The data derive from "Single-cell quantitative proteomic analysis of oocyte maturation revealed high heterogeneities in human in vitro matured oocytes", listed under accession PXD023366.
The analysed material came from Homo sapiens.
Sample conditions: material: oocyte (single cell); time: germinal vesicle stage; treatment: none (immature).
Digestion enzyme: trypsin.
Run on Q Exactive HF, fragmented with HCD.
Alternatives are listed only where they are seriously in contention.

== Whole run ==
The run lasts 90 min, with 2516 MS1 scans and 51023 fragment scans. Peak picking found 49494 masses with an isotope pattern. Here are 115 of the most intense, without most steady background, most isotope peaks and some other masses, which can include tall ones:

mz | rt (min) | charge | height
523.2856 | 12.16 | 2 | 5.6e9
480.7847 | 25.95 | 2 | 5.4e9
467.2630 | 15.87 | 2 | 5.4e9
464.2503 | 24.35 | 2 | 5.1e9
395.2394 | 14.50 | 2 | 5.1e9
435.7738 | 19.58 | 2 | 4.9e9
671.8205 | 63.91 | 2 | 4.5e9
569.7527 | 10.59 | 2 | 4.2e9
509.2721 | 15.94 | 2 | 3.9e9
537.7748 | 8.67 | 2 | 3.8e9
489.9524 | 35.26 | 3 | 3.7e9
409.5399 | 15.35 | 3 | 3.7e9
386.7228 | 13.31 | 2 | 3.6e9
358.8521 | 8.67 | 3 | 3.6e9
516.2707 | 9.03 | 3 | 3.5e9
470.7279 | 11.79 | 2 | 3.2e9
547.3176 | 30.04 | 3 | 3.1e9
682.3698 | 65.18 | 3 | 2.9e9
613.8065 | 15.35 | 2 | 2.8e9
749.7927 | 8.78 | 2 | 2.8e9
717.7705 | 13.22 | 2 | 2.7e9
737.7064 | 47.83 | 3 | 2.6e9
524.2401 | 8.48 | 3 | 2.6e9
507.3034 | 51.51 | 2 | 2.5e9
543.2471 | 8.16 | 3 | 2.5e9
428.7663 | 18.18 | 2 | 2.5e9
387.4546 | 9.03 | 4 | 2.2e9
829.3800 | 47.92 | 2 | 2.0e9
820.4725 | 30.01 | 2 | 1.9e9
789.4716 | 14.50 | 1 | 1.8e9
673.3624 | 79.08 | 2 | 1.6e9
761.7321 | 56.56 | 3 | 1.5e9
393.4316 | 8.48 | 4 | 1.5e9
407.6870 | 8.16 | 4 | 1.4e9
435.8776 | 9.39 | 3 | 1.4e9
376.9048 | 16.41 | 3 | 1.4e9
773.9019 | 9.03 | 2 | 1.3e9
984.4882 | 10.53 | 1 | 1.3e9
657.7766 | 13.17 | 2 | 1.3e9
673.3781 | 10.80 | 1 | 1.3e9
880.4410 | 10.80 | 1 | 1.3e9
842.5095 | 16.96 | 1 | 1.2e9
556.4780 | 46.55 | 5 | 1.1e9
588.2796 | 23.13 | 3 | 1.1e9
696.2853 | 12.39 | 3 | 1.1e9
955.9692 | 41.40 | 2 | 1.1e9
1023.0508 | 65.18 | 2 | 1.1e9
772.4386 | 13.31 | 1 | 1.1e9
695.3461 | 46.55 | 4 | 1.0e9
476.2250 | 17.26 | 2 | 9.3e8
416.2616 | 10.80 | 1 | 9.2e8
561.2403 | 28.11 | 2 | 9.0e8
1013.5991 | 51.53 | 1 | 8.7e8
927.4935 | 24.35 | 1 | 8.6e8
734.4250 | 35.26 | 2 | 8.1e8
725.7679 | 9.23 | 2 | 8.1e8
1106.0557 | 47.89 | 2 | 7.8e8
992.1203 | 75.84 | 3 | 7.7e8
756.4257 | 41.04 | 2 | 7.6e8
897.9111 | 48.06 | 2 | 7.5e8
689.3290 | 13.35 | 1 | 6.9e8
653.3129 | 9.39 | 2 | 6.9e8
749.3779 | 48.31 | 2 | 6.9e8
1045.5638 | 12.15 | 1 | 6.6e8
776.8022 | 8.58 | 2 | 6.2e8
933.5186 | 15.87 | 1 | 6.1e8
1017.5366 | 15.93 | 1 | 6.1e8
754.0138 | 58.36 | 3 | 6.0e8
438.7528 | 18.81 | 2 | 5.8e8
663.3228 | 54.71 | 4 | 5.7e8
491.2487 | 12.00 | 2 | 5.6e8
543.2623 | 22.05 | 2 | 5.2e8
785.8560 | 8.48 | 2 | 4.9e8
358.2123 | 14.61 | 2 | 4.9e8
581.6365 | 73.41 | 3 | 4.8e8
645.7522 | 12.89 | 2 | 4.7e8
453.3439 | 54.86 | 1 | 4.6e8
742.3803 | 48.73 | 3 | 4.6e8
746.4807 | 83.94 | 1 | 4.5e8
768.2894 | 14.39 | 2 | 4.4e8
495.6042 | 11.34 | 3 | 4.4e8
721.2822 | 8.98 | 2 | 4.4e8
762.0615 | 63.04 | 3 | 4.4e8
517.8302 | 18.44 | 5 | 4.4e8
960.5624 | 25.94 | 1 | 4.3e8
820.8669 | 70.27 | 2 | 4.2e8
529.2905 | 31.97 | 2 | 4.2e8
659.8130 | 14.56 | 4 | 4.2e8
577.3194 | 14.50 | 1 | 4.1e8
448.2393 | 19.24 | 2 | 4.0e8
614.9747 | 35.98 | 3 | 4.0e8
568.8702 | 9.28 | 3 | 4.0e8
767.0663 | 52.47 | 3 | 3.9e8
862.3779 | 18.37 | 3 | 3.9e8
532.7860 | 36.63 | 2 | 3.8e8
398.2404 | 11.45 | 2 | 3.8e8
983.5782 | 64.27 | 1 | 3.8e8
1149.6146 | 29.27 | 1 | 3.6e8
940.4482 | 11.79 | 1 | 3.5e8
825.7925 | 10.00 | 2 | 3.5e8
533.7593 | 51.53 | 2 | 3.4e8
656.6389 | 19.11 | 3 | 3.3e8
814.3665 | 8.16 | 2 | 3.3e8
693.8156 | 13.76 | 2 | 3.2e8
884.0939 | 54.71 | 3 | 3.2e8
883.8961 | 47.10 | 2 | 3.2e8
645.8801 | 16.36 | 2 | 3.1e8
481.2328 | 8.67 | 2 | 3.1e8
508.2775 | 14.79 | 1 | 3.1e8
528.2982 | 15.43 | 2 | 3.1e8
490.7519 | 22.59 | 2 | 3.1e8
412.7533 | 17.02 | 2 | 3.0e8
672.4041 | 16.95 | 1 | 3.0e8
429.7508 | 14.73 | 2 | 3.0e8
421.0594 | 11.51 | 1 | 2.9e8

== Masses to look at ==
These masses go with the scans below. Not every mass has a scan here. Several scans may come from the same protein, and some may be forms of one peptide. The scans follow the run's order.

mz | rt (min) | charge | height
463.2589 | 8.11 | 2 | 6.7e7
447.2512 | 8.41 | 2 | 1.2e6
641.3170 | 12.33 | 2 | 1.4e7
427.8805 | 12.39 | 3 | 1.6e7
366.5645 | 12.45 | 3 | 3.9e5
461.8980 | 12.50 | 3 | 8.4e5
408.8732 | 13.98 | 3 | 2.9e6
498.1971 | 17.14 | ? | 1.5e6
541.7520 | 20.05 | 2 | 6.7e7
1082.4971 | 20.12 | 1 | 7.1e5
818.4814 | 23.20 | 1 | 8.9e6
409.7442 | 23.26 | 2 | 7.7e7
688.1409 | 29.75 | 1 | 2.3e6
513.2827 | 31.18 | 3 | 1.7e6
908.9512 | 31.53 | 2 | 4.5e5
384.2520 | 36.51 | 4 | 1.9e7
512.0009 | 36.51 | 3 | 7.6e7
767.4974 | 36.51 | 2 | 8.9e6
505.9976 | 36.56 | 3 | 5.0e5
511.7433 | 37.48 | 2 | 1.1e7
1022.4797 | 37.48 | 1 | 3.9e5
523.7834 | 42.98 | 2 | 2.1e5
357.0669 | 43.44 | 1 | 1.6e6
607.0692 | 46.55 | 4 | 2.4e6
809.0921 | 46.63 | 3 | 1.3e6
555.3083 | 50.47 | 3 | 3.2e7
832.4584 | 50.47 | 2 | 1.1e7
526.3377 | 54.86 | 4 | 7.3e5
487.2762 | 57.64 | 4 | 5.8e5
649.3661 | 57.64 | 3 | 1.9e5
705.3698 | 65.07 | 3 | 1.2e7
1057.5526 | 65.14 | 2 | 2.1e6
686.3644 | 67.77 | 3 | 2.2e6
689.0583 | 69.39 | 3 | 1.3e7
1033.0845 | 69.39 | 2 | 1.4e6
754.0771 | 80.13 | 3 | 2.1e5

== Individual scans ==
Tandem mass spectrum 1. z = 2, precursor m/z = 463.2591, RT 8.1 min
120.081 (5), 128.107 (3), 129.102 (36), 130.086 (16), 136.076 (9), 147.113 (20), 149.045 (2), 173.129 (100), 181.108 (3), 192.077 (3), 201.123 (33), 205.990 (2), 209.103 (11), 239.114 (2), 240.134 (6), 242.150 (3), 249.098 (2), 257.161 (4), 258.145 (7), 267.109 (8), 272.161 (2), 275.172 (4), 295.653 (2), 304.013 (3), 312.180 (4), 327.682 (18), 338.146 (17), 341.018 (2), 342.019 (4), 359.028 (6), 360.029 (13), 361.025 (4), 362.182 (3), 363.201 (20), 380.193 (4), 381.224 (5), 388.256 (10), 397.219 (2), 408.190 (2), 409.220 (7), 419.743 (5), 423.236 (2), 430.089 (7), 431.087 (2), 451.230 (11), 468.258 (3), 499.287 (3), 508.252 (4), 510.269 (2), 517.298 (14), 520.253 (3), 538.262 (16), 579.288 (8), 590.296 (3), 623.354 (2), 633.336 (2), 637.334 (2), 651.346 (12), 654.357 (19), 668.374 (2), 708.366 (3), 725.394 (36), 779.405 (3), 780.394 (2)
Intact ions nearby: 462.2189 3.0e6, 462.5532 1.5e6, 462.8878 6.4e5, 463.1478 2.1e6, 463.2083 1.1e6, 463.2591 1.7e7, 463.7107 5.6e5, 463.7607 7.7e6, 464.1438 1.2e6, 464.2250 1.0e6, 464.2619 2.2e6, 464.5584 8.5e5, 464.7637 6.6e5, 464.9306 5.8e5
Sequence: SLAHELQK
How sure: 99%
Not ruled out: n/a
Source protein: NACHT, LRR and PYD domains-containing protein 2 (NLRP2, Q9NX02)
Assignments: 147.113 y1+, 275.172 y2+, 388.256 y3+, 517.298 y4+, 654.357 y5+, 327.682 y5++, 725.394 y6+, 363.201 y6++, 419.743 y7++, 201.123 b2+, 272.161 b3+, 409.220 b4+, 538.262 b5+, 651.346 b6+, 779.405 b7+, 129.102 y1-H2O+, 130.086 y1-NH3+, 257.161 y2-H2O+, 258.145 y2-NH3+, 499.287 y4-H2O+, 637.334 y5-NH3+, 708.366 y6-NH3+, 520.253 b5-H2O+, 633.336 b6-H2O+, 173.129 a2+, 381.224 a4+, 510.269 a5+, 623.354 a6+, 181.108 int(AH-CO), 209.103 int(AH), 239.114 int(HE-CO), 242.150 int(LQ), 249.098 int(HE-H2O), 267.109 int(HE), 338.146 int(AHE), 362.182 int(HEL-H2O), 380.193 int(HEL), 451.230 int(LAHE), 508.252 int(HELQ)

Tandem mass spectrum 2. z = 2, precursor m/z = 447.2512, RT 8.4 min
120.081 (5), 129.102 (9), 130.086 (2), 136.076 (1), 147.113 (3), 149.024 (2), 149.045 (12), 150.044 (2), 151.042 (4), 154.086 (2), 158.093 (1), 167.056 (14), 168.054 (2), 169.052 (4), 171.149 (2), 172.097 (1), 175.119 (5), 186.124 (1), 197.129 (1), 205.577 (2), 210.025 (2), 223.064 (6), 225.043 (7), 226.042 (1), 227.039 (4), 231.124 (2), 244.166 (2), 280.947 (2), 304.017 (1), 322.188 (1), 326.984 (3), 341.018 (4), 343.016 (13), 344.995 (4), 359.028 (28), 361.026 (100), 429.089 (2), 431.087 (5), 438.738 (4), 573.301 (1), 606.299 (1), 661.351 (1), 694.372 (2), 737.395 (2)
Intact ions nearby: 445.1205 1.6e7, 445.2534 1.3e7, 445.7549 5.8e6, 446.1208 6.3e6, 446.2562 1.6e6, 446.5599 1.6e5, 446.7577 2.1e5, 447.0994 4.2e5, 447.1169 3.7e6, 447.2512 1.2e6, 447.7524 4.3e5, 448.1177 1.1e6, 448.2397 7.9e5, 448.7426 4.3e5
Sequence: RSFQSLR
How sure: 90%
Not ruled out: n/a
Source protein: Phosphatidylinositol-3,5-bisphosphate 3-phosphatase MTMR3 (MTMR3, Q13615)
Assignments: 175.119 y1+, 737.395 y6+, 606.299 b5+, 158.093 y1-NH3+, 438.738 p-NH3++, 120.081 imm(F)

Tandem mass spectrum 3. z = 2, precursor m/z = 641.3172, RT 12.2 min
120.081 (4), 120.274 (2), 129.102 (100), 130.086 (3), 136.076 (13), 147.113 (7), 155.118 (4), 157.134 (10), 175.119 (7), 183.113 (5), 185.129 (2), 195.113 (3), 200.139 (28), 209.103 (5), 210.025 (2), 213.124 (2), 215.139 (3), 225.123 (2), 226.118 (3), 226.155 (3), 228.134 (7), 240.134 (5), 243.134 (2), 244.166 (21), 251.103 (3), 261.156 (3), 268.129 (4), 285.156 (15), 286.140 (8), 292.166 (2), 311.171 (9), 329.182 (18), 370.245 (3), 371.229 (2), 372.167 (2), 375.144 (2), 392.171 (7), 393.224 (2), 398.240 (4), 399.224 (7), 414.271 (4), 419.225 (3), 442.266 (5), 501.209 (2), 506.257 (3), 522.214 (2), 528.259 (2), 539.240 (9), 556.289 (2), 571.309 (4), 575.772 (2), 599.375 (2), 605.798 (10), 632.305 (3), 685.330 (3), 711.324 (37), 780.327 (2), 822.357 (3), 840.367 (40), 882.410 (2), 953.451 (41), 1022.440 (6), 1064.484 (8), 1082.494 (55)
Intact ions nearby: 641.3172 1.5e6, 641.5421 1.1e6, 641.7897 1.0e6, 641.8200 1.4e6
Sequence: AKELEATFGC[+57.0215]R
How sure: 99%
Not ruled out: n/a
Source protein: NACHT, LRR and PYD domains-containing protein 2 (NLRP2, Q9NX02) (or a close relative)
Assignments: 175.119 y1+, 392.171 y3+, 539.240 y4+, 711.324 y6+, 840.367 y7+, 953.451 y8+, 1082.494 y9+, 605.798 y10++, 200.139 b2+, 329.182 b3+, 442.266 b4+, 571.309 b5+, 375.144 y3-NH3+, 522.214 y4-NH3+, 822.357 y7-H2O+, 1064.484 y9-H2O+, 183.113 b2-NH3+, 311.171 b3-H2O+, 414.271 a4+, 632.305 p-H2O++, 215.139 int(EL-CO), 225.123 int(EL-H2O), 243.134 int(EL), 371.229 int(KEL), 120.081 imm(F)

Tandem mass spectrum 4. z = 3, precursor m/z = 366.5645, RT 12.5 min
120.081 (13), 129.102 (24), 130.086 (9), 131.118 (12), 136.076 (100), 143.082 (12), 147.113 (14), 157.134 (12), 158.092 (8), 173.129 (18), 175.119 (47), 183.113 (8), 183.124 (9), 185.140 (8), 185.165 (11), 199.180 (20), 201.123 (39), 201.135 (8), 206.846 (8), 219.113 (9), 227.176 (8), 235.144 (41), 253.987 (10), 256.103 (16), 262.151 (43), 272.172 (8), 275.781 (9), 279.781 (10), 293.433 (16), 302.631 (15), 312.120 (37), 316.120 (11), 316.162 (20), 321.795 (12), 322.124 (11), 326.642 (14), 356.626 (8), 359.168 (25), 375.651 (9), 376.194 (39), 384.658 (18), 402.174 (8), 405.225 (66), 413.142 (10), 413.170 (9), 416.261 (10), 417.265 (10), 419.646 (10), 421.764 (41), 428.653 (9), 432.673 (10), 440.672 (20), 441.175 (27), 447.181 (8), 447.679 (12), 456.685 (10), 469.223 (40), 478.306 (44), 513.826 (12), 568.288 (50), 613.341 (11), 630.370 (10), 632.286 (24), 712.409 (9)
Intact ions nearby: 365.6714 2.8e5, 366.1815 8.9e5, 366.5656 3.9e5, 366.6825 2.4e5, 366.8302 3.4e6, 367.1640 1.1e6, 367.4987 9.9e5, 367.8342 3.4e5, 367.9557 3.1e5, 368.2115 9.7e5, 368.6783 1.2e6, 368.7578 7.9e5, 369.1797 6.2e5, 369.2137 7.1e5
Sequence: AALLVTTRPR
How sure: 99%
Not ruled out: n/a
Source protein: NACHT, LRR and PYD domains-containing protein 2 (NLRP2, Q9NX02) (or a close relative)
Assignments: 175.119 y1+, 272.172 y2+, 630.370 y5+, 421.764 y7++, 478.306 y8++, 513.826 y9++, 143.082 b2+, 158.092 y1-NH3+, 613.341 y5-NH3+, 712.409 y6-NH3+

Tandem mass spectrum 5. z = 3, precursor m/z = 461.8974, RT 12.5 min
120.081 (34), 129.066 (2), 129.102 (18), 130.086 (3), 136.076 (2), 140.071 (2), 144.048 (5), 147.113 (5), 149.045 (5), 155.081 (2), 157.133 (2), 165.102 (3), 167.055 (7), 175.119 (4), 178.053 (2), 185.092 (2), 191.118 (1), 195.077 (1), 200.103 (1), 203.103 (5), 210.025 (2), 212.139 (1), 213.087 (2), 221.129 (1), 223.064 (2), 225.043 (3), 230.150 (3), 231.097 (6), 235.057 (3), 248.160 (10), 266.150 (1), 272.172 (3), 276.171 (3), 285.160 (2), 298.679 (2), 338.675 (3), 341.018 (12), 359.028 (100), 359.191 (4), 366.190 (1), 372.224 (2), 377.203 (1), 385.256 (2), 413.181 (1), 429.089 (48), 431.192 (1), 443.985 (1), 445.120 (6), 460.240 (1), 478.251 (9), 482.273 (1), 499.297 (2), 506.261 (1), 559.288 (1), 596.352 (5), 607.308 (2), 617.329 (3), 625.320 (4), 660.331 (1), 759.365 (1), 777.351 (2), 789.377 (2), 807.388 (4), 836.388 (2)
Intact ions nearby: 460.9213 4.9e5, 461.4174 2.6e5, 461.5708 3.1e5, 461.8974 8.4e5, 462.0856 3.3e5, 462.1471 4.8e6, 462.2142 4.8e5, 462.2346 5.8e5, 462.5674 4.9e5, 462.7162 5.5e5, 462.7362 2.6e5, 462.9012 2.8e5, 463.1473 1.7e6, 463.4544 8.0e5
Sequence: FKTEAQ[-17.0265]AFTETK
How sure: 75%
Not ruled out: n/a
Source protein: NACHT, LRR and PYD domains-containing protein 2 (NLRP2, Q9NX02), if the peptide is right
Assignments: 147.113 y1+, 248.160 y2+, 377.203 y3+, 478.251 y4+, 625.320 y5+, 807.388 y7+, 276.171 b2+, 506.261 b4+, 759.365 b7+, 129.102 y1-H2O+, 130.086 y1-NH3+, 230.150 y2-H2O+, 359.191 y3-H2O+, 460.240 y4-H2O+, 607.308 y5-H2O+, 789.377 y7-H2O+, 559.288 b5-H2O+, 431.192 int(Q[-17.0265]AFT), 120.081 imm(F)

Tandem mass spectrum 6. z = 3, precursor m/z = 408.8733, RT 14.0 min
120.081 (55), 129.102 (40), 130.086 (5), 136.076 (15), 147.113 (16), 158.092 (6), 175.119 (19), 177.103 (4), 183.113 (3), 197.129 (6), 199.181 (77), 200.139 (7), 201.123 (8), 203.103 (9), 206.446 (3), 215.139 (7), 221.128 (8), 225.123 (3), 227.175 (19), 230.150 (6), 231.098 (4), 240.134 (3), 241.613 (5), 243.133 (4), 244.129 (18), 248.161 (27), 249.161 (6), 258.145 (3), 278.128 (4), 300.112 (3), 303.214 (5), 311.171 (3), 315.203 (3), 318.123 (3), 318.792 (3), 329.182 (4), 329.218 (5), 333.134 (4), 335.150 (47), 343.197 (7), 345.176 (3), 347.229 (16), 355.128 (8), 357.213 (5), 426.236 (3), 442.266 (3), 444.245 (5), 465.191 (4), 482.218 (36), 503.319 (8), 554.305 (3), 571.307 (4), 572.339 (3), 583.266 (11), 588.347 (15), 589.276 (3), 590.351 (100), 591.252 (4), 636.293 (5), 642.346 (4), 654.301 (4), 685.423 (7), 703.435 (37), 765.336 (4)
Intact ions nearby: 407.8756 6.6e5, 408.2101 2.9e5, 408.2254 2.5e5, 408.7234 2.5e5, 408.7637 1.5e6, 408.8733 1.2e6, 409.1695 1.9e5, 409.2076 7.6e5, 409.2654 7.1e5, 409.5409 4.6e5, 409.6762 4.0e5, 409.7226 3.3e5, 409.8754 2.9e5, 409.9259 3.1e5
Compared with scan 3, the neutral mass is about 57.02 Da lighter. Shared peaks include that scan's b2+, b3+, b4+, b5+ and y1+. Shifted by that mass: that scan's y3+ to 335.150, y4+ to 482.218, y6+ to 654.301.
Sequence: AKELEATFGCR
How sure: 99%
Not ruled out: n/a
Source protein: NACHT, LRR and PYD domains-containing protein 2 (NLRP2, Q9NX02) (or a close relative)
Assignments: 175.119 y1+, 278.128 y2+, 335.150 y3+, 482.218 y4+, 241.613 y4++, 583.266 y5+, 654.301 y6+, 200.139 b2+, 329.182 b3+, 442.266 b4+, 571.307 b5+, 642.346 b6+, 158.092 y1-NH3+, 318.123 y3-NH3+, 465.191 y4-NH3+, 636.293 y6-H2O+, 765.336 y7-H2O+, 183.113 b2-NH3+, 311.171 b3-H2O+, 120.081 imm(F)

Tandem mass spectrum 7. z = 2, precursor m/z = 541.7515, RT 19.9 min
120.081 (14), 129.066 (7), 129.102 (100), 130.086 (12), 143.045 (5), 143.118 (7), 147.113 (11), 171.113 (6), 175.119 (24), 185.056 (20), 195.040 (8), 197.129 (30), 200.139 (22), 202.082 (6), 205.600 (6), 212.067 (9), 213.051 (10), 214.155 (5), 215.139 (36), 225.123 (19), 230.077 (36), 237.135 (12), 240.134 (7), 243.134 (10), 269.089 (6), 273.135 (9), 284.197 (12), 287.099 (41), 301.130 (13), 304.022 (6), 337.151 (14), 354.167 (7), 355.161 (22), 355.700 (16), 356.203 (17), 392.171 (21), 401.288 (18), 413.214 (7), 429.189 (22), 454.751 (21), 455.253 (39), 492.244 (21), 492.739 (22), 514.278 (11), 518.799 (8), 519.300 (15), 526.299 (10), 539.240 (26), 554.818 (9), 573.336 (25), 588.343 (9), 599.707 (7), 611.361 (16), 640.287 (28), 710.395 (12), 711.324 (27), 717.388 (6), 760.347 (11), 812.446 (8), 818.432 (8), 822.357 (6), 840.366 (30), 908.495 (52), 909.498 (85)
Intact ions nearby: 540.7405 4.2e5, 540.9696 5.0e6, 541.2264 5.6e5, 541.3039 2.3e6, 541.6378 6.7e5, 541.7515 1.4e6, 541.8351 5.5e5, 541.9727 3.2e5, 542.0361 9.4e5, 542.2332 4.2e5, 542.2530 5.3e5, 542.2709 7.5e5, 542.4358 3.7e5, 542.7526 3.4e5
Compared with scan 3, the neutral mass is about 199.13 Da lighter. Recurring here: scan 3's y1+, y3+, y4+, y6+ and y7+. Moved by the same mass: that scan's b4+ to 243.134 (b2+ here).
Sequence: ELEATFGC[+57.0215]R
How sure: 99%
Not ruled out: n/a
Source protein: NACHT, LRR and PYD domains-containing protein 2 (NLRP2, Q9NX02) (or a close relative)
Assignments: 175.119 y1+, 392.171 y3+, 539.240 y4+, 640.287 y5+, 711.324 y6+, 840.366 y7+, 243.134 b2+, 822.357 y7-H2O+, 225.123 b2-H2O+, 354.167 b3-H2O+, 215.139 a2+, 120.081 imm(F)
Further peaks fit a co-eluting peptide: DNGLLAKPTHGDIIR, 3+, precursor 540.64. Ions: 230.077 b2+, 287.099 b3+, 401.288 y3+, 573.336 y5+, 710.395 y6+, 908.495 y8+

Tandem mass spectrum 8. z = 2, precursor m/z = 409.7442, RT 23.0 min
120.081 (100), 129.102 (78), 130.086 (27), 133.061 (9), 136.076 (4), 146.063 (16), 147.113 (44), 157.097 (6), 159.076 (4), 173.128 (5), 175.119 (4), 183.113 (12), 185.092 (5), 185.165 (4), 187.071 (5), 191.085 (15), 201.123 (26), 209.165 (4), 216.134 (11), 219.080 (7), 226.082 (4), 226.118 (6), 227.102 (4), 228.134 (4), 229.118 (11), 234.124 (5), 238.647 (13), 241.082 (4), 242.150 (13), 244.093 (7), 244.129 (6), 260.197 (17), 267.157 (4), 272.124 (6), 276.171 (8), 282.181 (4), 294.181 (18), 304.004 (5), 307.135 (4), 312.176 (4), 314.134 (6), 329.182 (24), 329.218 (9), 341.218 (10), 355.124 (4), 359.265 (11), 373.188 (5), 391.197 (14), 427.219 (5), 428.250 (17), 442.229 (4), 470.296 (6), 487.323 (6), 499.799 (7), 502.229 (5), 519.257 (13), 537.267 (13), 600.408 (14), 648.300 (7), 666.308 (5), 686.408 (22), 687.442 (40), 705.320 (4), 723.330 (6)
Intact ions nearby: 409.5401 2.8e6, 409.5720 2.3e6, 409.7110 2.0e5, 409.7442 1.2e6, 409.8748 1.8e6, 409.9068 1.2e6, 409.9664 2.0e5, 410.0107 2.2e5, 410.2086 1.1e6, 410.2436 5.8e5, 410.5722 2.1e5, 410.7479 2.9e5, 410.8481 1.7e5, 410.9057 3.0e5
Sequence: MSLQVIK
How sure: 99%
Not ruled out: n/a
Source protein: NACHT, LRR and PYD domains-containing protein 2 (NLRP2, Q9NX02)
Assignments: 147.113 y1+, 260.197 y2+, 359.265 y3+, 487.323 y4+, 600.408 y5+, 687.442 y6+, 219.080 b2+, 129.102 y1-H2O+, 130.086 y1-NH3+, 470.296 y4-NH3+, 191.085 a2+, 329.182 int(SLQ), 341.218 int(LQV), 428.250 int(SLQV)
Further peaks fit a co-eluting peptide: FKDLGEENFK, 3+, precursor 409.54. Ions: 276.171 b2+, 294.181 y2+, 391.197 b3+, 537.267 y4+, 666.308 y5+, 723.330 y6+

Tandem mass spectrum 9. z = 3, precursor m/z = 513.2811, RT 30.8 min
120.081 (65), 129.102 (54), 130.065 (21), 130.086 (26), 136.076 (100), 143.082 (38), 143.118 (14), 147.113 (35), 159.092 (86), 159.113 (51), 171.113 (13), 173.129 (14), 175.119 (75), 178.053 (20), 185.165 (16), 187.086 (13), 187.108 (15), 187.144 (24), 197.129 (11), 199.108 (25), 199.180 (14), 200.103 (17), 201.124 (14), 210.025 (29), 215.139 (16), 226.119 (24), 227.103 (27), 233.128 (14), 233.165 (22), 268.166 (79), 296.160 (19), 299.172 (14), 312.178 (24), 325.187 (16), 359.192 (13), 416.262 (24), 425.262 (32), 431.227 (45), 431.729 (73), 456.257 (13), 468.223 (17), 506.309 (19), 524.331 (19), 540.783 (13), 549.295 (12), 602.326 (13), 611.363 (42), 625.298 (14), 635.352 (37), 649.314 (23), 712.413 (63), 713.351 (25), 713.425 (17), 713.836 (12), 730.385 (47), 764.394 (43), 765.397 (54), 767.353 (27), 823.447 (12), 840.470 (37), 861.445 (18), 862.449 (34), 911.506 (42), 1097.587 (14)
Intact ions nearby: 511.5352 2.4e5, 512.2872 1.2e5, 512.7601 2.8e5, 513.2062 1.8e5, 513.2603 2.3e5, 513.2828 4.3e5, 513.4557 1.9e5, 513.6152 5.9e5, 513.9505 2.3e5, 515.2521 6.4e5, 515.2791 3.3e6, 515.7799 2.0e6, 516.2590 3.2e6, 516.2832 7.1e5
Sequence: AAQGLWAQTSVLHR
How sure: 99%
Not ruled out: n/a
Source protein: NACHT, LRR and PYD domains-containing protein 2 (NLRP2, Q9NX02)
Assignments: 175.119 y1+, 312.178 y2+, 425.262 y3+, 524.331 y4+, 611.363 y5+, 712.413 y6+, 840.470 y7+, 911.506 y8+, 456.257 y8++, 1097.587 y9+, 549.295 y9++, 143.082 b2+, 823.447 y7-NH3+, 540.783 y9-NH3++, 299.172 int(QGL), 159.092 imm(W)

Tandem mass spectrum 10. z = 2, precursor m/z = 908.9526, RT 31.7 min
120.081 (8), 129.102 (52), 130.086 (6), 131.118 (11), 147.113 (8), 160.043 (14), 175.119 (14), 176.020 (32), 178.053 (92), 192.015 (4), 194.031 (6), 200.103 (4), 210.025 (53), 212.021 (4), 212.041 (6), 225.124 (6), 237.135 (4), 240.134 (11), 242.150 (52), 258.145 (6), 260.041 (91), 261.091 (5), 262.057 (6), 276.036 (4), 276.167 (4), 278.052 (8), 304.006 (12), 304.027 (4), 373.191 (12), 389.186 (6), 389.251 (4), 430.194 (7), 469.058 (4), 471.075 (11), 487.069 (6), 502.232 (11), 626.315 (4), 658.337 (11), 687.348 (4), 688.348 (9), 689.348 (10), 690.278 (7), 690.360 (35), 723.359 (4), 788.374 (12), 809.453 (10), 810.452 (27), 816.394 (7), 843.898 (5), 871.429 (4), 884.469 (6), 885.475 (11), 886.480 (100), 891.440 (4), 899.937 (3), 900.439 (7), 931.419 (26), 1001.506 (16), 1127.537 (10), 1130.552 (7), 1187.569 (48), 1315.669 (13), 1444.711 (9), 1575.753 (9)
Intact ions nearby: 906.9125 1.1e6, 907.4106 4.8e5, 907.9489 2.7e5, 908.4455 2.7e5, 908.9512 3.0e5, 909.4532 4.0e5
Sequence: LQMEKGEDPVPTCLTR
How sure: 99%
Not ruled out: n/a
Source protein: NACHT, LRR and PYD domains-containing protein 2 (NLRP2, Q9NX02) (or a close relative)
Assignments: 175.119 y1+, 276.167 y2+, 389.251 y3+, 690.360 y6+, 886.480 y8+, 1001.506 y9+, 1130.552 y10+, 1187.569 y11+, 1315.669 y12+, 658.337 y12++, 1444.711 y13+, 1575.753 y14+, 788.374 y14++, 242.150 b2+, 373.191 b3+, 502.232 b4+, 687.348 b6+, 816.394 b7+, 931.419 b8+, 1127.537 b10+, 843.898 y15-NH3++, 225.124 b2-NH3+, 899.937 p-H2O++, 900.439 p-NH3++, 240.134 int(EK-H2O), 258.145 int(EK), 261.091 int(ME), 389.186 int(MEK), 430.194 int(KGED)

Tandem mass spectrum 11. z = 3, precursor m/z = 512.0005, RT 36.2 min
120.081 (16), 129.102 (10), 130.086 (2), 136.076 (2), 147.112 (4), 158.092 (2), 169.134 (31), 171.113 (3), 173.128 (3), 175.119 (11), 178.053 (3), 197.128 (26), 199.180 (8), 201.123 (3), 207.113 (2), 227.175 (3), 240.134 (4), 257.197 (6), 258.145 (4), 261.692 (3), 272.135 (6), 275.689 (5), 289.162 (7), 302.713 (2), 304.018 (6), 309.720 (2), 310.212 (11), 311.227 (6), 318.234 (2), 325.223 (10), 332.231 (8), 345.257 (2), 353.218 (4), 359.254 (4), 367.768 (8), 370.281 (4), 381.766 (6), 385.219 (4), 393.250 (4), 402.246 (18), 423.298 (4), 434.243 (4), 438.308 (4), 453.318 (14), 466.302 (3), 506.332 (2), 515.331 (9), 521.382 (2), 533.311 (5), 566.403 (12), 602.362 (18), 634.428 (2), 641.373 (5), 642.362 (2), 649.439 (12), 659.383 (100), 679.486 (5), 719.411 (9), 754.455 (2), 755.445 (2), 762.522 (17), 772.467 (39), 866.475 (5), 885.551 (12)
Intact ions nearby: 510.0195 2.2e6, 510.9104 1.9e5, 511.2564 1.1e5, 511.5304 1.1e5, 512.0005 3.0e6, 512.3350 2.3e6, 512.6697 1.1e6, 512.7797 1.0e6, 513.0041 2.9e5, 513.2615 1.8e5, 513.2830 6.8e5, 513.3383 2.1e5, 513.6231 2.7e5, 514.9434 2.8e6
Sequence: KKPVPVLLGSLLNR
How sure: 99%
Not ruled out: n/a
Source protein: NACHT, LRR and PYD domains-containing protein 2 (NLRP2, Q9NX02)
Assignments: 175.119 y1+, 289.162 y2+, 402.246 y3+, 515.331 y4+, 602.362 y5+, 659.383 y6+, 772.467 y7+, 885.551 y8+, 257.197 b2+, 129.102 b2++, 453.318 b4+, 275.689 b5++, 649.439 b6+, 325.223 b6++, 762.522 b7+, 381.766 b7++, 438.308 b8++, 158.092 y1-NH3+, 272.135 y2-NH3+, 385.219 y3-NH3+, 641.373 y6-H2O+, 642.362 y6-NH3+, 754.455 y7-H2O+, 755.445 y7-NH3+, 169.134 int(PV-CO), 171.113 int(LG), 173.128 int(SL-CO), 197.128 int(PV), 199.180 int(LL-CO), 201.123 int(SL), 227.175 int(LL), 240.134 int(LGS-H2O), 258.145 int(LGS), 310.212 int(PVL), 393.250 int(PVPV), 423.298 int(PVLL), 506.332 int(PVPVL)
Further peaks fit a co-eluting peptide: ASFSVVGMVK, 2+, precursor 512.78. Ions: 147.112 y1+, 434.243 y4+, 533.311 y5+, 719.411 y7+, 866.475 y8+

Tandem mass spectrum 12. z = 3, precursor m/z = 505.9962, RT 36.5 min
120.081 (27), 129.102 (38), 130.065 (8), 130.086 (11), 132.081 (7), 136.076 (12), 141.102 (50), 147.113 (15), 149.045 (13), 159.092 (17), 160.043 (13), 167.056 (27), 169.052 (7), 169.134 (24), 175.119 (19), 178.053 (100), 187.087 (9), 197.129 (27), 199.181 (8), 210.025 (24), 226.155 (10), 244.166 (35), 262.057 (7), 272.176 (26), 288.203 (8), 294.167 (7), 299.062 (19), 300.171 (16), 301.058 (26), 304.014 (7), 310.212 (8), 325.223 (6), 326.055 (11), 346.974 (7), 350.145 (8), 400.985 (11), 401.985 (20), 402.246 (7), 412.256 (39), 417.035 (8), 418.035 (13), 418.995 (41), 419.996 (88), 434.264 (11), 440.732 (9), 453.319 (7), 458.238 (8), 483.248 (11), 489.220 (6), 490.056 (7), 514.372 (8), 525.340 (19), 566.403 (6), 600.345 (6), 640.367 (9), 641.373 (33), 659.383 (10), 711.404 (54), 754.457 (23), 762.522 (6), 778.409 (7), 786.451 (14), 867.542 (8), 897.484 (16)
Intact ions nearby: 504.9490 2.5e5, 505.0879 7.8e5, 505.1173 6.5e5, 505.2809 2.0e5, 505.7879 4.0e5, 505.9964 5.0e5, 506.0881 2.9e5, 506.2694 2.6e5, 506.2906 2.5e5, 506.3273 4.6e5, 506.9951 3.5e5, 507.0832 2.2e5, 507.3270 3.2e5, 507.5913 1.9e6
Sequence: KKPVPVLLGS[-18.0106]LLNR
How sure: 35%
Not ruled out: n/a
Source protein: NACHT, LRR and PYD domains-containing protein 2 (NLRP2, Q9NX02), if the peptide is right
Assignments: 175.119 y1+, 402.246 y3+, 641.373 y6+, 754.457 y7+, 867.542 y8+, 129.102 b2++, 453.319 b4+, 325.223 b6++, 762.522 b7+

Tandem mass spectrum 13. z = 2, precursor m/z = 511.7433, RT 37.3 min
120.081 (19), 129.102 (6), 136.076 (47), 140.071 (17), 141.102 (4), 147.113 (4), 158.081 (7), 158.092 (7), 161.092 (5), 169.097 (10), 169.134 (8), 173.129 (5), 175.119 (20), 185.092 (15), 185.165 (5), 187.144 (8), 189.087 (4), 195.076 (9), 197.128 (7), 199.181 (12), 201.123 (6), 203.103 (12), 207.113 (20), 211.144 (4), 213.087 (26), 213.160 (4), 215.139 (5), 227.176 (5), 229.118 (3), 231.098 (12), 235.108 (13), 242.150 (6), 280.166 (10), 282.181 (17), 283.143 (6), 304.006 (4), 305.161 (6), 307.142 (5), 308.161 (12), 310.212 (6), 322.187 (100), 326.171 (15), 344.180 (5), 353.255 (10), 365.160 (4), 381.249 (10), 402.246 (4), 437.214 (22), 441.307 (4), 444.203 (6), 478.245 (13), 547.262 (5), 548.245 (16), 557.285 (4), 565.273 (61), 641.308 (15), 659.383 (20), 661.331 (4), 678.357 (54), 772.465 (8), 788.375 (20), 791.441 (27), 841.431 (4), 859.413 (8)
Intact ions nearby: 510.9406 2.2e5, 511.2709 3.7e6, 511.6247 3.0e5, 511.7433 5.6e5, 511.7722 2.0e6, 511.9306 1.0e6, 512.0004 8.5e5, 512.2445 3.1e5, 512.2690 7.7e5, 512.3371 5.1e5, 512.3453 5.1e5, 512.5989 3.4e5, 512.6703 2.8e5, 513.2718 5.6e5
Sequence: YAFYLSCR
How sure: 95%
Not ruled out: n/a
Source protein: NACHT, LRR and PYD domains-containing protein 2 (NLRP2, Q9NX02)
Assignments: 175.119 y1+, 365.160 y3+, 478.245 y4+, 641.308 y5+, 788.375 y6+, 859.413 y7+, 235.108 b2+, 158.092 y1-NH3+, 207.113 a2+, 120.081 imm(F), 136.076 imm(Y)

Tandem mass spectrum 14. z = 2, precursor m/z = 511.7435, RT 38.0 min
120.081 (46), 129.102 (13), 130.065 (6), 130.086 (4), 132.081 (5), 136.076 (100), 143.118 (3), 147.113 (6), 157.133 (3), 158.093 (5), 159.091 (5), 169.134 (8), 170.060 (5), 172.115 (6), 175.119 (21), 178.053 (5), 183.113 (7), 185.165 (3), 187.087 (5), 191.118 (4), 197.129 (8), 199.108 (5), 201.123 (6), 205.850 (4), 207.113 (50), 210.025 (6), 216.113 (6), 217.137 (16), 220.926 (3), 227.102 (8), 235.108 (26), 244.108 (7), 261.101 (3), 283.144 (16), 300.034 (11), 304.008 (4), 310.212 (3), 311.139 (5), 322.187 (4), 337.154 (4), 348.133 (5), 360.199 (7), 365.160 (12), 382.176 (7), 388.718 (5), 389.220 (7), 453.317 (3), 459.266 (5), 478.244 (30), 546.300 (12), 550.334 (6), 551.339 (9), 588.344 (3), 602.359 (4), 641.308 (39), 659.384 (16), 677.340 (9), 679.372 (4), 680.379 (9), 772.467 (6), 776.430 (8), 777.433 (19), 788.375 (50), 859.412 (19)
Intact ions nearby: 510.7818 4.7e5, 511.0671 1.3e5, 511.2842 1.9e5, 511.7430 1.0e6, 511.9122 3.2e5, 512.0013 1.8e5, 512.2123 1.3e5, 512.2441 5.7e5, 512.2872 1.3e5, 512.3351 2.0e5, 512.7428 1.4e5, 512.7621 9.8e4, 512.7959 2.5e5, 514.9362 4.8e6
The same precursor as scan 13. The peaks in common include that scan's b2+, y1+, y3+, y4+, y5+, y6+ and y7+.
Sequence: YAFYLSCR
How sure: 99%
Not ruled out: n/a
Source protein: NACHT, LRR and PYD domains-containing protein 2 (NLRP2, Q9NX02)
Assignments: 175.119 y1+, 365.160 y3+, 478.244 y4+, 641.308 y5+, 788.375 y6+, 859.412 y7+, 235.108 b2+, 382.176 b3+, 158.093 y1-NH3+, 261.101 y2-NH3+, 348.133 y3-NH3+, 207.113 a2+, 183.113 int(LS-H2O), 201.123 int(LS), 283.144 int(FY-CO), 311.139 int(FY), 120.081 imm(F), 136.076 imm(Y)

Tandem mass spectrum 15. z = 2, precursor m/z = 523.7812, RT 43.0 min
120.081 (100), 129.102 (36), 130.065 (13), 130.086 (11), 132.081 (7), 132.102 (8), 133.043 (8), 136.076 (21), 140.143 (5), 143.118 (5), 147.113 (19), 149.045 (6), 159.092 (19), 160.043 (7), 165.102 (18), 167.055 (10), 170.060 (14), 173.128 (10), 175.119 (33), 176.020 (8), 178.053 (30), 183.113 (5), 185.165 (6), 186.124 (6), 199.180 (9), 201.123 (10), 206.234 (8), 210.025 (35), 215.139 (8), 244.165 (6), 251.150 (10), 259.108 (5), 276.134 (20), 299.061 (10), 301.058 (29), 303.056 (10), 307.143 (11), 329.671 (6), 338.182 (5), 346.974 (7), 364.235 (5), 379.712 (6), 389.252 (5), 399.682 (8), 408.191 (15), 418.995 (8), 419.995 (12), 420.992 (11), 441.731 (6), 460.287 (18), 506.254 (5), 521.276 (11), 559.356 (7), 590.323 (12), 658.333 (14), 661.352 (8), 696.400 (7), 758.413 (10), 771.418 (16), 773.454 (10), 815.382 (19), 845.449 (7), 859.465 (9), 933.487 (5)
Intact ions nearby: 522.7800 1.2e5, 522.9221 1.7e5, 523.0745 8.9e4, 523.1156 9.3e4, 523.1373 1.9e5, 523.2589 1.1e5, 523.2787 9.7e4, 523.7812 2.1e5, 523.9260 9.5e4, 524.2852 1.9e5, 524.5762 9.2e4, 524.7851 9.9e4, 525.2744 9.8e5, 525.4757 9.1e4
Sequence: FQLHLTC[+57.0215]K
How sure: 90%
Not ruled out: n/a
Source protein: Phosphatidylinositol-3,5-bisphosphate 3-phosphatase MTMR3 (MTMR3, Q13615)
Assignments: 147.113 y1+, 307.143 y2+, 408.191 y3+, 521.276 y4+, 658.333 y5+, 329.671 y5++, 771.418 y6+, 276.134 b2+, 129.102 y1-H2O+, 130.086 y1-NH3+, 441.731 y7-NH3++, 259.108 b2-NH3+, 364.235 int(LHL), 120.081 imm(F), 133.043 imm(C(cam))

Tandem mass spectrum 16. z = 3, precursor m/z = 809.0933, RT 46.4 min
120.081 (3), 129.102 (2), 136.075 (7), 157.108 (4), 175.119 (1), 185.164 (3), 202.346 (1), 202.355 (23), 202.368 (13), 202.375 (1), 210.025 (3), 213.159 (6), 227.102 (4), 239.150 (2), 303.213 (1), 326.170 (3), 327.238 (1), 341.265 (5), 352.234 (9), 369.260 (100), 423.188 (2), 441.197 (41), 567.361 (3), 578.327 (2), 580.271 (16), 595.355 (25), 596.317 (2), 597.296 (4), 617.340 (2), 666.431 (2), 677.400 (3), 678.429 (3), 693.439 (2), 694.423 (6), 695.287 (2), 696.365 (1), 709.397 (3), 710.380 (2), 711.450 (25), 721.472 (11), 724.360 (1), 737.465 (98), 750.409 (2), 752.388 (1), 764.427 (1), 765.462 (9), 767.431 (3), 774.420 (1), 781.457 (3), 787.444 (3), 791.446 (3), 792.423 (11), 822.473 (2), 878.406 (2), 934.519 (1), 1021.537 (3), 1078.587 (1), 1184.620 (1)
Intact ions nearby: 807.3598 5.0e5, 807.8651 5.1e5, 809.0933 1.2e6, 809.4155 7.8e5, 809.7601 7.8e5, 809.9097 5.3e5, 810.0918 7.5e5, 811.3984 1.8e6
Sequence: LRNPDLIQAGYYSFGLANEKR
How sure: 90%
Not ruled out: n/a
Source protein: NACHT, LRR and PYD domains-containing protein 2 (NLRP2, Q9NX02)
Assignments: 175.119 y1+, 303.213 y2+, 617.340 y5+, 787.444 y7+, 934.519 y8+, 1021.537 y9+, 1184.620 y10+, 596.317 b5+, 709.397 b6+, 822.473 b7+, 1078.587 b10+, 157.108 y1-H2O+, 120.081 imm(F), 136.075 imm(Y)

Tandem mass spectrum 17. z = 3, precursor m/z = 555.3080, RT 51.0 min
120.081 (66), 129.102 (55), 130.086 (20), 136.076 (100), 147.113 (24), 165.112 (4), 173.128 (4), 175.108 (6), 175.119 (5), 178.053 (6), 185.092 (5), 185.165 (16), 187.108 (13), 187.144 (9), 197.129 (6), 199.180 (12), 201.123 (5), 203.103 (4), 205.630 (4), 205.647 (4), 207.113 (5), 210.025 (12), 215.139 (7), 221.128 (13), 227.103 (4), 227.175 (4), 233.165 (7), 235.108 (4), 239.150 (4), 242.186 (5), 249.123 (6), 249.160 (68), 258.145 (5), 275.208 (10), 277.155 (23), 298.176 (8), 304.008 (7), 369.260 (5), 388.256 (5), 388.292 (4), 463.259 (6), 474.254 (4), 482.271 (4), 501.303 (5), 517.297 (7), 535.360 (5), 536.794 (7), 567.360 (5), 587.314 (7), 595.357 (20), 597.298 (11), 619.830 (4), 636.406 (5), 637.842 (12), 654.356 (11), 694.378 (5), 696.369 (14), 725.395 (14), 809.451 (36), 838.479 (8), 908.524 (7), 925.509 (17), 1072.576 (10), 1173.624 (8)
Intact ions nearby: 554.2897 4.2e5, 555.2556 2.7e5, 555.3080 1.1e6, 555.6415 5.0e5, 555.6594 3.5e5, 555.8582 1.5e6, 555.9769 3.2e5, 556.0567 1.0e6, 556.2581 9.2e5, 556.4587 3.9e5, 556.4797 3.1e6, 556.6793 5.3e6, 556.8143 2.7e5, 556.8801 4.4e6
Against scan 1, the neutral mass is about 738.40 Da heavier. Recurring here: that scan's y1+, y3+, y4+, y5+ and y6+.
Sequence: YLITTFSLAHELQK
How sure: 99%
Not ruled out: n/a
Source protein: NACHT, LRR and PYD domains-containing protein 2 (NLRP2, Q9NX02)
Assignments: 147.113 y1+, 388.256 y3+, 517.297 y4+, 654.356 y5+, 725.395 y6+, 838.479 y7+, 925.509 y8+, 463.259 y8++, 1072.576 y9+, 536.794 y9++, 1173.624 y10+, 587.314 y10++, 637.842 y11++, 694.378 y12++, 277.155 b2+, 129.102 y1-H2O+, 130.086 y1-NH3+, 258.145 y2-NH3+, 249.160 a2+, 173.128 int(SL-CO), 175.108 int(TT-CO), 185.092 int(TT-H2O), 187.144 int(IT-CO), 197.129 int(IT-H2O), 199.180 int(LI-CO), 201.123 int(SL), 203.103 int(TT), 207.113 int(FS-CO), 215.139 int(IT), 221.128 int(TF-CO), 227.175 int(LI), 235.108 int(FS), 249.123 int(TF), 120.081 imm(F), 136.076 imm(Y)

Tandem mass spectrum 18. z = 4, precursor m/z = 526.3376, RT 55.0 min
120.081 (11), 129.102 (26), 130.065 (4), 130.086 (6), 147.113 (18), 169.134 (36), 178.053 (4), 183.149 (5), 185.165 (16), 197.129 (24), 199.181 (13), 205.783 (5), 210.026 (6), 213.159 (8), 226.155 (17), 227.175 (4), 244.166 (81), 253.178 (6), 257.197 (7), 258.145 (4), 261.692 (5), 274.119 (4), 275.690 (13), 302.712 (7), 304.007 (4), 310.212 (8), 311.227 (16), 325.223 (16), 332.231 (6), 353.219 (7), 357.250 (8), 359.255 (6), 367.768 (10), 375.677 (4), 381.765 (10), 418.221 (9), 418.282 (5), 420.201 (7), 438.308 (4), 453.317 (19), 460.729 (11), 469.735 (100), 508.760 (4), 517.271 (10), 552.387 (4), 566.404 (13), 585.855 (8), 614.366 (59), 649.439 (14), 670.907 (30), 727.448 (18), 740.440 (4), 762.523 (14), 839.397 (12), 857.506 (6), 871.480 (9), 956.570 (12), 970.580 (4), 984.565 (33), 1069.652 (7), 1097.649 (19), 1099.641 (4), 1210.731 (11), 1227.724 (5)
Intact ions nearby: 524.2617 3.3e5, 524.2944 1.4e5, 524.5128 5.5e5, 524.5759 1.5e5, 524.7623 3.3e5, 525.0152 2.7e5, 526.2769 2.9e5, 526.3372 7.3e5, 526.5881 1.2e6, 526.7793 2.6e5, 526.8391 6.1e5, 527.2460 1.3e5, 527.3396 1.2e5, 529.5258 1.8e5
Relative to scan 11, this peptide measures about 568.34 Da heavier. Shared peaks include scan 11's b2++, b4+, b5++, b6+, b6++, b7+, b7++ and b8++. Shifted by that mass: scan 11's y2+ to 857.506 (y7+ here), y3+ to 970.580 (y8+ here), y6+ to 1227.724 (y11+ here).
Sequence: KKPVPVLLGSLLNRVMLPK
How sure: 99%
Not ruled out: n/a
Source protein: NACHT, LRR and PYD domains-containing protein 2 (NLRP2, Q9NX02)
Assignments: 147.113 y1+, 244.166 y2+, 357.250 y3+, 857.506 y7+, 970.580 y8+, 585.855 y10++, 1227.724 y11+, 614.366 y11++, 670.907 y12++, 727.448 y13++, 257.197 b2+, 129.102 b2++, 453.317 b4+, 275.690 b5++, 649.439 b6+, 325.223 b6++, 762.523 b7+, 381.765 b7++, 438.308 b8++, 130.086 y1-NH3+, 226.155 y2-H2O+, 169.134 int(PV-CO), 185.165 int(VL-CO), 197.129 int(PV), 199.181 int(LL-CO), 213.159 int(VL), 227.175 int(LL), 258.145 int(LGS), 310.212 int(PVL)

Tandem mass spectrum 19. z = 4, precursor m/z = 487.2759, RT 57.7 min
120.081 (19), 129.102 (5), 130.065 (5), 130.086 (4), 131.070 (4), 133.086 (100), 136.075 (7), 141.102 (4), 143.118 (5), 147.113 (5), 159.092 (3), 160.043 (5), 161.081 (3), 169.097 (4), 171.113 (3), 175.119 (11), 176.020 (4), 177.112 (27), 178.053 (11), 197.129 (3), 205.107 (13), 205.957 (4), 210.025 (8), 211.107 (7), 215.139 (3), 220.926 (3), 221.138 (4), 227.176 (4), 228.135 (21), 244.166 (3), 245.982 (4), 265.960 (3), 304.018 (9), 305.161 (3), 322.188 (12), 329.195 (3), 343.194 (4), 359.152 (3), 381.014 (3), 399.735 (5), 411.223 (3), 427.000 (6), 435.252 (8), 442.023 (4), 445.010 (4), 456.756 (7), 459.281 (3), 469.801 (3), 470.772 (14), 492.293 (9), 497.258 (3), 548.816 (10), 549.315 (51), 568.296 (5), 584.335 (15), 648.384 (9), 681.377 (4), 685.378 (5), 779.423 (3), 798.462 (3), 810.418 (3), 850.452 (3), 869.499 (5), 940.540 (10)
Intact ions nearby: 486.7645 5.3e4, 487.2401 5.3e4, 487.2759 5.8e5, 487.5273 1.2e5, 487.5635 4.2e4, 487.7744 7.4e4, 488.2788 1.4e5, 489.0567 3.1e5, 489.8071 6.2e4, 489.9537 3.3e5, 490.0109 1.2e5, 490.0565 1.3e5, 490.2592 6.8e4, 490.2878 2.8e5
Sequence: VQPTHVIHLAAMVGGLFR
How sure: 99%
Not ruled out: n/a
Source protein: GDP-L-fucose synthase (GFUS, Q13630)
Assignments: 175.119 y1+, 322.188 y2+, 492.293 y4+, 549.315 y5+, 648.384 y6+, 779.423 y7+, 850.452 y8+, 228.135 b2+, 456.756 b8++, 548.816 b10++, 584.335 b11++, 305.161 y2-NH3+, 211.107 b2-NH3+, 685.378 int(PTHVIH), 120.081 imm(F)

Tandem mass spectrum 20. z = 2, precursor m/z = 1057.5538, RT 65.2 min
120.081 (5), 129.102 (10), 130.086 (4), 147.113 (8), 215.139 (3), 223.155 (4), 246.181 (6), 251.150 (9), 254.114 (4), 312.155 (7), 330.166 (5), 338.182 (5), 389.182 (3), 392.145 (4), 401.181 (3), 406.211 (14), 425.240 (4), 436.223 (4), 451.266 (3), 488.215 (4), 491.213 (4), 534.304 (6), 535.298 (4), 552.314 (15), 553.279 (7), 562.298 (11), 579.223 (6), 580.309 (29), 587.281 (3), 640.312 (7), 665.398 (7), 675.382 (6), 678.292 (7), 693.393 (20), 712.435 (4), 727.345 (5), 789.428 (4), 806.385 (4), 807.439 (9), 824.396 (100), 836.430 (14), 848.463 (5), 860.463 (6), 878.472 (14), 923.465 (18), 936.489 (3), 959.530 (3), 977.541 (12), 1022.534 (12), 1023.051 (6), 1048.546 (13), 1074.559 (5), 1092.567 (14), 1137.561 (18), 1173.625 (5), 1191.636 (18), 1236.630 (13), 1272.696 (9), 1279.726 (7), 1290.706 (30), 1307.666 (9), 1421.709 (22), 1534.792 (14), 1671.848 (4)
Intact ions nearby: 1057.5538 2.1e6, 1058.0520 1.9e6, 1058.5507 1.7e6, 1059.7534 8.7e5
Sequence: EISLHLNAVDVVPSSFC[+57.0215]VK
How sure: 99%
Not ruled out: n/a
Source protein: NACHT, LRR and PYD domains-containing protein 2 (NLRP2, Q9NX02)
Assignments: 147.113 y1+, 246.181 y2+, 406.211 y3+, 553.279 y4+, 640.312 y5+, 727.345 y6+, 824.396 y7+, 923.465 y8+, 1022.534 y9+, 1137.561 y10+, 1236.630 y11+, 1307.666 y12+, 1421.709 y13+, 1534.792 y14+, 1671.848 y15+, 836.430 y15++, 936.489 y17++, 330.166 b3+, 580.309 b5+, 693.393 b6+, 807.439 b7+, 878.472 b8+, 977.541 b9+, 1092.567 b10+, 1191.636 b11+, 1290.706 b12+, 129.102 y1-H2O+, 130.086 y1-NH3+, 389.182 y3-NH3+, 806.385 y7-H2O+, 312.155 b3-H2O+, 425.240 b4-H2O+, 562.298 b5-H2O+, 675.382 b6-H2O+, 789.428 b7-H2O+, 860.463 b8-H2O+, 959.530 b9-H2O+, 1074.559 b10-H2O+, 1173.625 b11-H2O+, 1272.696 b12-H2O+, 215.139 a2+, 552.314 a5+, 665.398 a6+, 1048.546 p-H2O++, 223.155 int(LH-CO), 251.150 int(LH), 338.182 int(SLH), 451.266 int(ISLH), 579.223 int(PSSFC[+57.0215]), 678.292 int(PSSFC[+57.0215]V), 120.081 imm(F)

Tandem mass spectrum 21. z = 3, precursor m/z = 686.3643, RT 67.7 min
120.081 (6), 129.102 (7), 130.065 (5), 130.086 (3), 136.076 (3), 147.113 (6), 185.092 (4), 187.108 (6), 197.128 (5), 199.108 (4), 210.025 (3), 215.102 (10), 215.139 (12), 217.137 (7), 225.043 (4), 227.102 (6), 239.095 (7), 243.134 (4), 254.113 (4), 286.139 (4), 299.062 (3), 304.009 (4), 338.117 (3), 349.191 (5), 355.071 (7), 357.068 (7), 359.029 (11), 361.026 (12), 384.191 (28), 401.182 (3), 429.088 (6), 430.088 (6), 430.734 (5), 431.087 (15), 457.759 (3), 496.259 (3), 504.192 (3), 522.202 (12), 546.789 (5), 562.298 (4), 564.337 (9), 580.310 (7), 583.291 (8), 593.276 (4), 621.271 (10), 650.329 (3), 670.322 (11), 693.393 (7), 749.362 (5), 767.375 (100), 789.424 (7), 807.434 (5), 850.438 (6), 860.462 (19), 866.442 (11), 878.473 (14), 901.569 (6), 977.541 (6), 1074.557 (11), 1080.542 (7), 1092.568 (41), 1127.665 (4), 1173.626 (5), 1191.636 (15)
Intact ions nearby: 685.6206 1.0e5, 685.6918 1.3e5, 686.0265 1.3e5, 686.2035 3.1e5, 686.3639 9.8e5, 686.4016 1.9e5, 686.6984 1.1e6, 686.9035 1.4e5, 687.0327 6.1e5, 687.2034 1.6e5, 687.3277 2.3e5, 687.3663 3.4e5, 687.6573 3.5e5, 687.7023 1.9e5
Relative to scan 20, this peptide measures about 57.02 Da lighter. Shared peaks include that scan's b5+, b6+, b7+, b8+, b9+, b10+, b11+ and y1+. Moved by the same mass: that scan's y3+ to 349.191, y4+ to 496.259, y5+ to 583.291, y6+ to 670.322, y7+ to 767.375.
Sequence: EISLHLNAVDVVPSSFCVK
How sure: 99%
Not ruled out: n/a
Source protein: NACHT, LRR and PYD domains-containing protein 2 (NLRP2, Q9NX02)
Assignments: 147.113 y1+, 349.191 y3+, 496.259 y4+, 583.291 y5+, 670.322 y6+, 767.375 y7+, 384.191 y7++, 866.442 y8+, 1080.542 y10+, 243.134 b2+, 580.310 b5+, 693.393 b6+, 807.434 b7+, 878.473 b8+, 977.541 b9+, 1092.568 b10+, 546.789 b10++, 1191.636 b11+, 129.102 y1-H2O+, 130.086 y1-NH3+, 749.362 y7-H2O+, 562.298 b5-H2O+, 789.424 b7-H2O+, 860.462 b8-H2O+, 430.734 b8-H2O++, 1074.557 b10-H2O+, 1173.626 b11-H2O+, 215.139 a2+, 185.092 int(PS), 187.108 int(VD-CO), 197.128 int(VP), 215.102 int(VD), 286.139 int(AVD), 338.117 int(SFC), 522.202 int(PSSFC), 621.271 int(PSSFCV), 120.081 imm(F)

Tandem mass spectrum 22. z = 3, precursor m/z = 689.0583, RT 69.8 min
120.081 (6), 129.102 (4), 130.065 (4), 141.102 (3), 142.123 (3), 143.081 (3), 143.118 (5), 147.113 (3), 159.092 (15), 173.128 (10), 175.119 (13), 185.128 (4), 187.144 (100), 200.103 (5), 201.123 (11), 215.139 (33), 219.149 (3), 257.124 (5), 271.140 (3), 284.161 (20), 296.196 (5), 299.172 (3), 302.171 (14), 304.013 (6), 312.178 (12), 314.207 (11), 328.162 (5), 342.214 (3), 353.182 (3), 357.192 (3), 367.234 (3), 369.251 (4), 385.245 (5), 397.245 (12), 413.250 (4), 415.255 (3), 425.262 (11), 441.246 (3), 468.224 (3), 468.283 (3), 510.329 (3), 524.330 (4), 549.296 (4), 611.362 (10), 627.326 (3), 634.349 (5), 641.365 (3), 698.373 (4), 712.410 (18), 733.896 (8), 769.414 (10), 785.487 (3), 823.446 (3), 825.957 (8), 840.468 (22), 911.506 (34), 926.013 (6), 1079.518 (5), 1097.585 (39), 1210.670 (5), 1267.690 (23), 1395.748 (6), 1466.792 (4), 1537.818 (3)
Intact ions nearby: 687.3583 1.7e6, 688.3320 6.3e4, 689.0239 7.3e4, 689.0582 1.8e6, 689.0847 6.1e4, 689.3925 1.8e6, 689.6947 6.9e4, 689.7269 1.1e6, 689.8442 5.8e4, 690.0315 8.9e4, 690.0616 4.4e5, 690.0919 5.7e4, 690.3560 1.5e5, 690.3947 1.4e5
Compared with scan 9, the neutral mass is about 527.33 Da heavier. Recurring here: scan 9's y3+, y4+, y5+, y6+, y7+, y8+, y9+ and y9++.
Sequence: TLSLLAAQGLWAQTSVLHR
How sure: 99%
Not ruled out: n/a
Source protein: NACHT, LRR and PYD domains-containing protein 2 (NLRP2, Q9NX02)
Assignments: 175.119 y1+, 312.178 y2+, 425.262 y3+, 524.330 y4+, 611.362 y5+, 712.410 y6+, 840.468 y7+, 911.506 y8+, 1097.585 y9+, 549.296 y9++, 1210.670 y10+, 1267.690 y11+, 634.349 y11++, 1395.748 y12+, 698.373 y12++, 1466.792 y13+, 733.896 y13++, 1537.818 y14+, 769.414 y14++, 825.957 y15++, 926.013 y17++, 215.139 b2+, 302.171 b3+, 415.255 b4+, 823.446 y7-NH3+, 284.161 b3-H2O+, 397.245 b4-H2O+, 510.329 b5-H2O+, 187.144 a2+, 143.081 int(AA), 173.128 int(LS-CO), 185.128 int(LA), 200.103 int(AQ), 201.123 int(LS), 257.124 int(AQG), 271.140 int(AAQ), 296.196 int(LSL-H2O), 299.172 int(QGL), 314.207 int(LSL), 328.162 int(AAQG), 357.192 int(GLW), 369.251 int(LLAA), 385.245 int(SLLA), 159.092 imm(W)

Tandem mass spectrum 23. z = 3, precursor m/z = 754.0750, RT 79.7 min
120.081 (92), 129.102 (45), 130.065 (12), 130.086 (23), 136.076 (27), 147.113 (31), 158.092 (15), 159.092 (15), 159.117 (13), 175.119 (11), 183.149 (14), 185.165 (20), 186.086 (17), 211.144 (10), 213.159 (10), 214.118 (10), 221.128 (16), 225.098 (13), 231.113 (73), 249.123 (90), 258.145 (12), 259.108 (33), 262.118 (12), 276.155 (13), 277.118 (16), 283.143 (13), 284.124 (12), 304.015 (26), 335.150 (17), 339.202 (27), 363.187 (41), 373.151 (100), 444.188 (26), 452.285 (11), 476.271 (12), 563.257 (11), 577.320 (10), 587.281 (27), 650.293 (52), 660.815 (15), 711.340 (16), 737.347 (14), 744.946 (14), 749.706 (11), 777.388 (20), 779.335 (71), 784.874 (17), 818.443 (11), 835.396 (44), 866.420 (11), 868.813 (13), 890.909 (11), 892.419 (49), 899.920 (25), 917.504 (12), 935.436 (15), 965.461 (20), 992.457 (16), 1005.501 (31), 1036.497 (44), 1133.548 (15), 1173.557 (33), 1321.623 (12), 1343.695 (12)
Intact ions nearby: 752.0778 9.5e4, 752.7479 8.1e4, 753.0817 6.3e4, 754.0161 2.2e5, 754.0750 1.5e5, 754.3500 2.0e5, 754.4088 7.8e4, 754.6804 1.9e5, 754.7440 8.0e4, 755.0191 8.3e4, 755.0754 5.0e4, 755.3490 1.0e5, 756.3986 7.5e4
Sequence: FKESLVNVPLQLIESVEC[+57.0215]R
How sure: 98%
Not ruled out: n/a
Source protein: Phosphatidylinositol-3,5-bisphosphate 3-phosphatase MTMR3 (MTMR3, Q13615)
Assignments: 175.119 y1+, 335.150 y2+, 563.257 y4+, 650.293 y5+, 779.335 y6+, 892.419 y7+, 1005.501 y8+, 1133.548 y9+, 1343.695 y11+, 818.443 b7+, 917.504 b8+, 158.092 y1-NH3+, 339.202 int(PLQ), 452.285 int(PLQL), 120.081 imm(F)
Further peaks fit a co-eluting peptide: EFNAETFTFHADIC[+57.0215]TLSEK, 3+, precursor 754.01. Ions: 147.113 y1+, 276.155 y2+, 277.118 b2+, 363.187 y3+, 476.271 y4+, 577.320 y5+, 737.347 y6+, 965.461 y8+, 1036.497 y9+, 1173.557 y10+

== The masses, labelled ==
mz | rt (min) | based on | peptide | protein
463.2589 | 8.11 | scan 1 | SLAHELQK | NLRP2
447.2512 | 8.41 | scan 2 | RSFQSLR | MTMR3
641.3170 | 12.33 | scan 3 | AKELEATFGC[+57.0215]R | NLRP2 (or a close relative)
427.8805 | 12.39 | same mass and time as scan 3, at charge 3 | AKELEATFGC[+57.0215]R | NLRP2 (or a close relative)
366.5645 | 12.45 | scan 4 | AALLVTTRPR | NLRP2 (or a close relative)
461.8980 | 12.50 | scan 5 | FKTEAQ[-17.0265]AFTETK (uncertain) | NLRP2, if the peptide is right
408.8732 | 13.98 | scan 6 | AKELEATFGCR | NLRP2 (or a close relative)
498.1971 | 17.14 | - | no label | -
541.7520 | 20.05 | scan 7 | ELEATFGC[+57.0215]R | NLRP2 (or a close relative)
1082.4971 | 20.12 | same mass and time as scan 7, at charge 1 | ELEATFGC[+57.0215]R | NLRP2 (or a close relative)
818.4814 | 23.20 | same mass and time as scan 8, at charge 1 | MSLQVIK | NLRP2
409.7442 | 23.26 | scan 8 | MSLQVIK | NLRP2
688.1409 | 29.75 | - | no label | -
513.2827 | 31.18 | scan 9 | AAQGLWAQTSVLHR | NLRP2
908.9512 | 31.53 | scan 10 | LQMEKGEDPVPTCLTR | NLRP2 (or a close relative)
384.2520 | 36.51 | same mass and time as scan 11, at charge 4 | KKPVPVLLGSLLNR | NLRP2
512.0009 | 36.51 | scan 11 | KKPVPVLLGSLLNR | NLRP2
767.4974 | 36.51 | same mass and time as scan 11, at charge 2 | KKPVPVLLGSLLNR | NLRP2
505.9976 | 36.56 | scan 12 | KKPVPVLLGS[-18.0106]LLNR (only a guess) | NLRP2, if the peptide is right
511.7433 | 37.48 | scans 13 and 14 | YAFYLSCR | NLRP2
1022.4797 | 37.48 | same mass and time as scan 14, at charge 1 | YAFYLSCR | NLRP2
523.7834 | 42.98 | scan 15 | FQLHLTC[+57.0215]K | MTMR3
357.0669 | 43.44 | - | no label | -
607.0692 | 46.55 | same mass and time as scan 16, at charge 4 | LRNPDLIQAGYYSFGLANEKR | NLRP2
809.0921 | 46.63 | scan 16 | LRNPDLIQAGYYSFGLANEKR | NLRP2
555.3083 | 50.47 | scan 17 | YLITTFSLAHELQK | NLRP2
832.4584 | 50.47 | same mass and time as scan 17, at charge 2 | YLITTFSLAHELQK | NLRP2
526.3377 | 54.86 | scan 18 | KKPVPVLLGSLLNRVMLPK | NLRP2
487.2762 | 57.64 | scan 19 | VQPTHVIHLAAMVGGLFR | GFUS
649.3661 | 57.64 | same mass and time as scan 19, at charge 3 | VQPTHVIHLAAMVGGLFR | GFUS
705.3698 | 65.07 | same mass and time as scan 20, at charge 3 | EISLHLNAVDVVPSSFC[+57.0215]VK | NLRP2
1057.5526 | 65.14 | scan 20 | EISLHLNAVDVVPSSFC[+57.0215]VK | NLRP2
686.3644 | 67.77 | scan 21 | EISLHLNAVDVVPSSFCVK | NLRP2
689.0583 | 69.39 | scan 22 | TLSLLAAQGLWAQTSVLHR | NLRP2
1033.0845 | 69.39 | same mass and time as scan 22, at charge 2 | TLSLLAAQGLWAQTSVLHR | NLRP2
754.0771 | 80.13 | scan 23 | FKESLVNVPLQLIESVEC[+57.0215]R | MTMR3

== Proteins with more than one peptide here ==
- Scans 1, 3, 4, 6, 7, 8, 9, 10, 11, 13, 14, 16, 17, 18, 20, 21 and 22: 14 peptides of NACHT, LRR and PYD domains-containing protein 2 (NLRP2, Q9NX02). These scans cover residues 28-41, 241-248, 311-339, 410-425, 449-467, 545-576, 627-645 and 653-659 of its 1062 residues. 4 of the peptides could also come from a close relative. Scans 5 and 12 may belong here too.
- Scans 2, 15 and 23: 3 peptides of Phosphatidylinositol-3,5-bisphosphate 3-phosphatase MTMR3 (MTMR3, Q13615). These scans cover residues 64-82, 85-92 and 357-363 of its 1198 residues.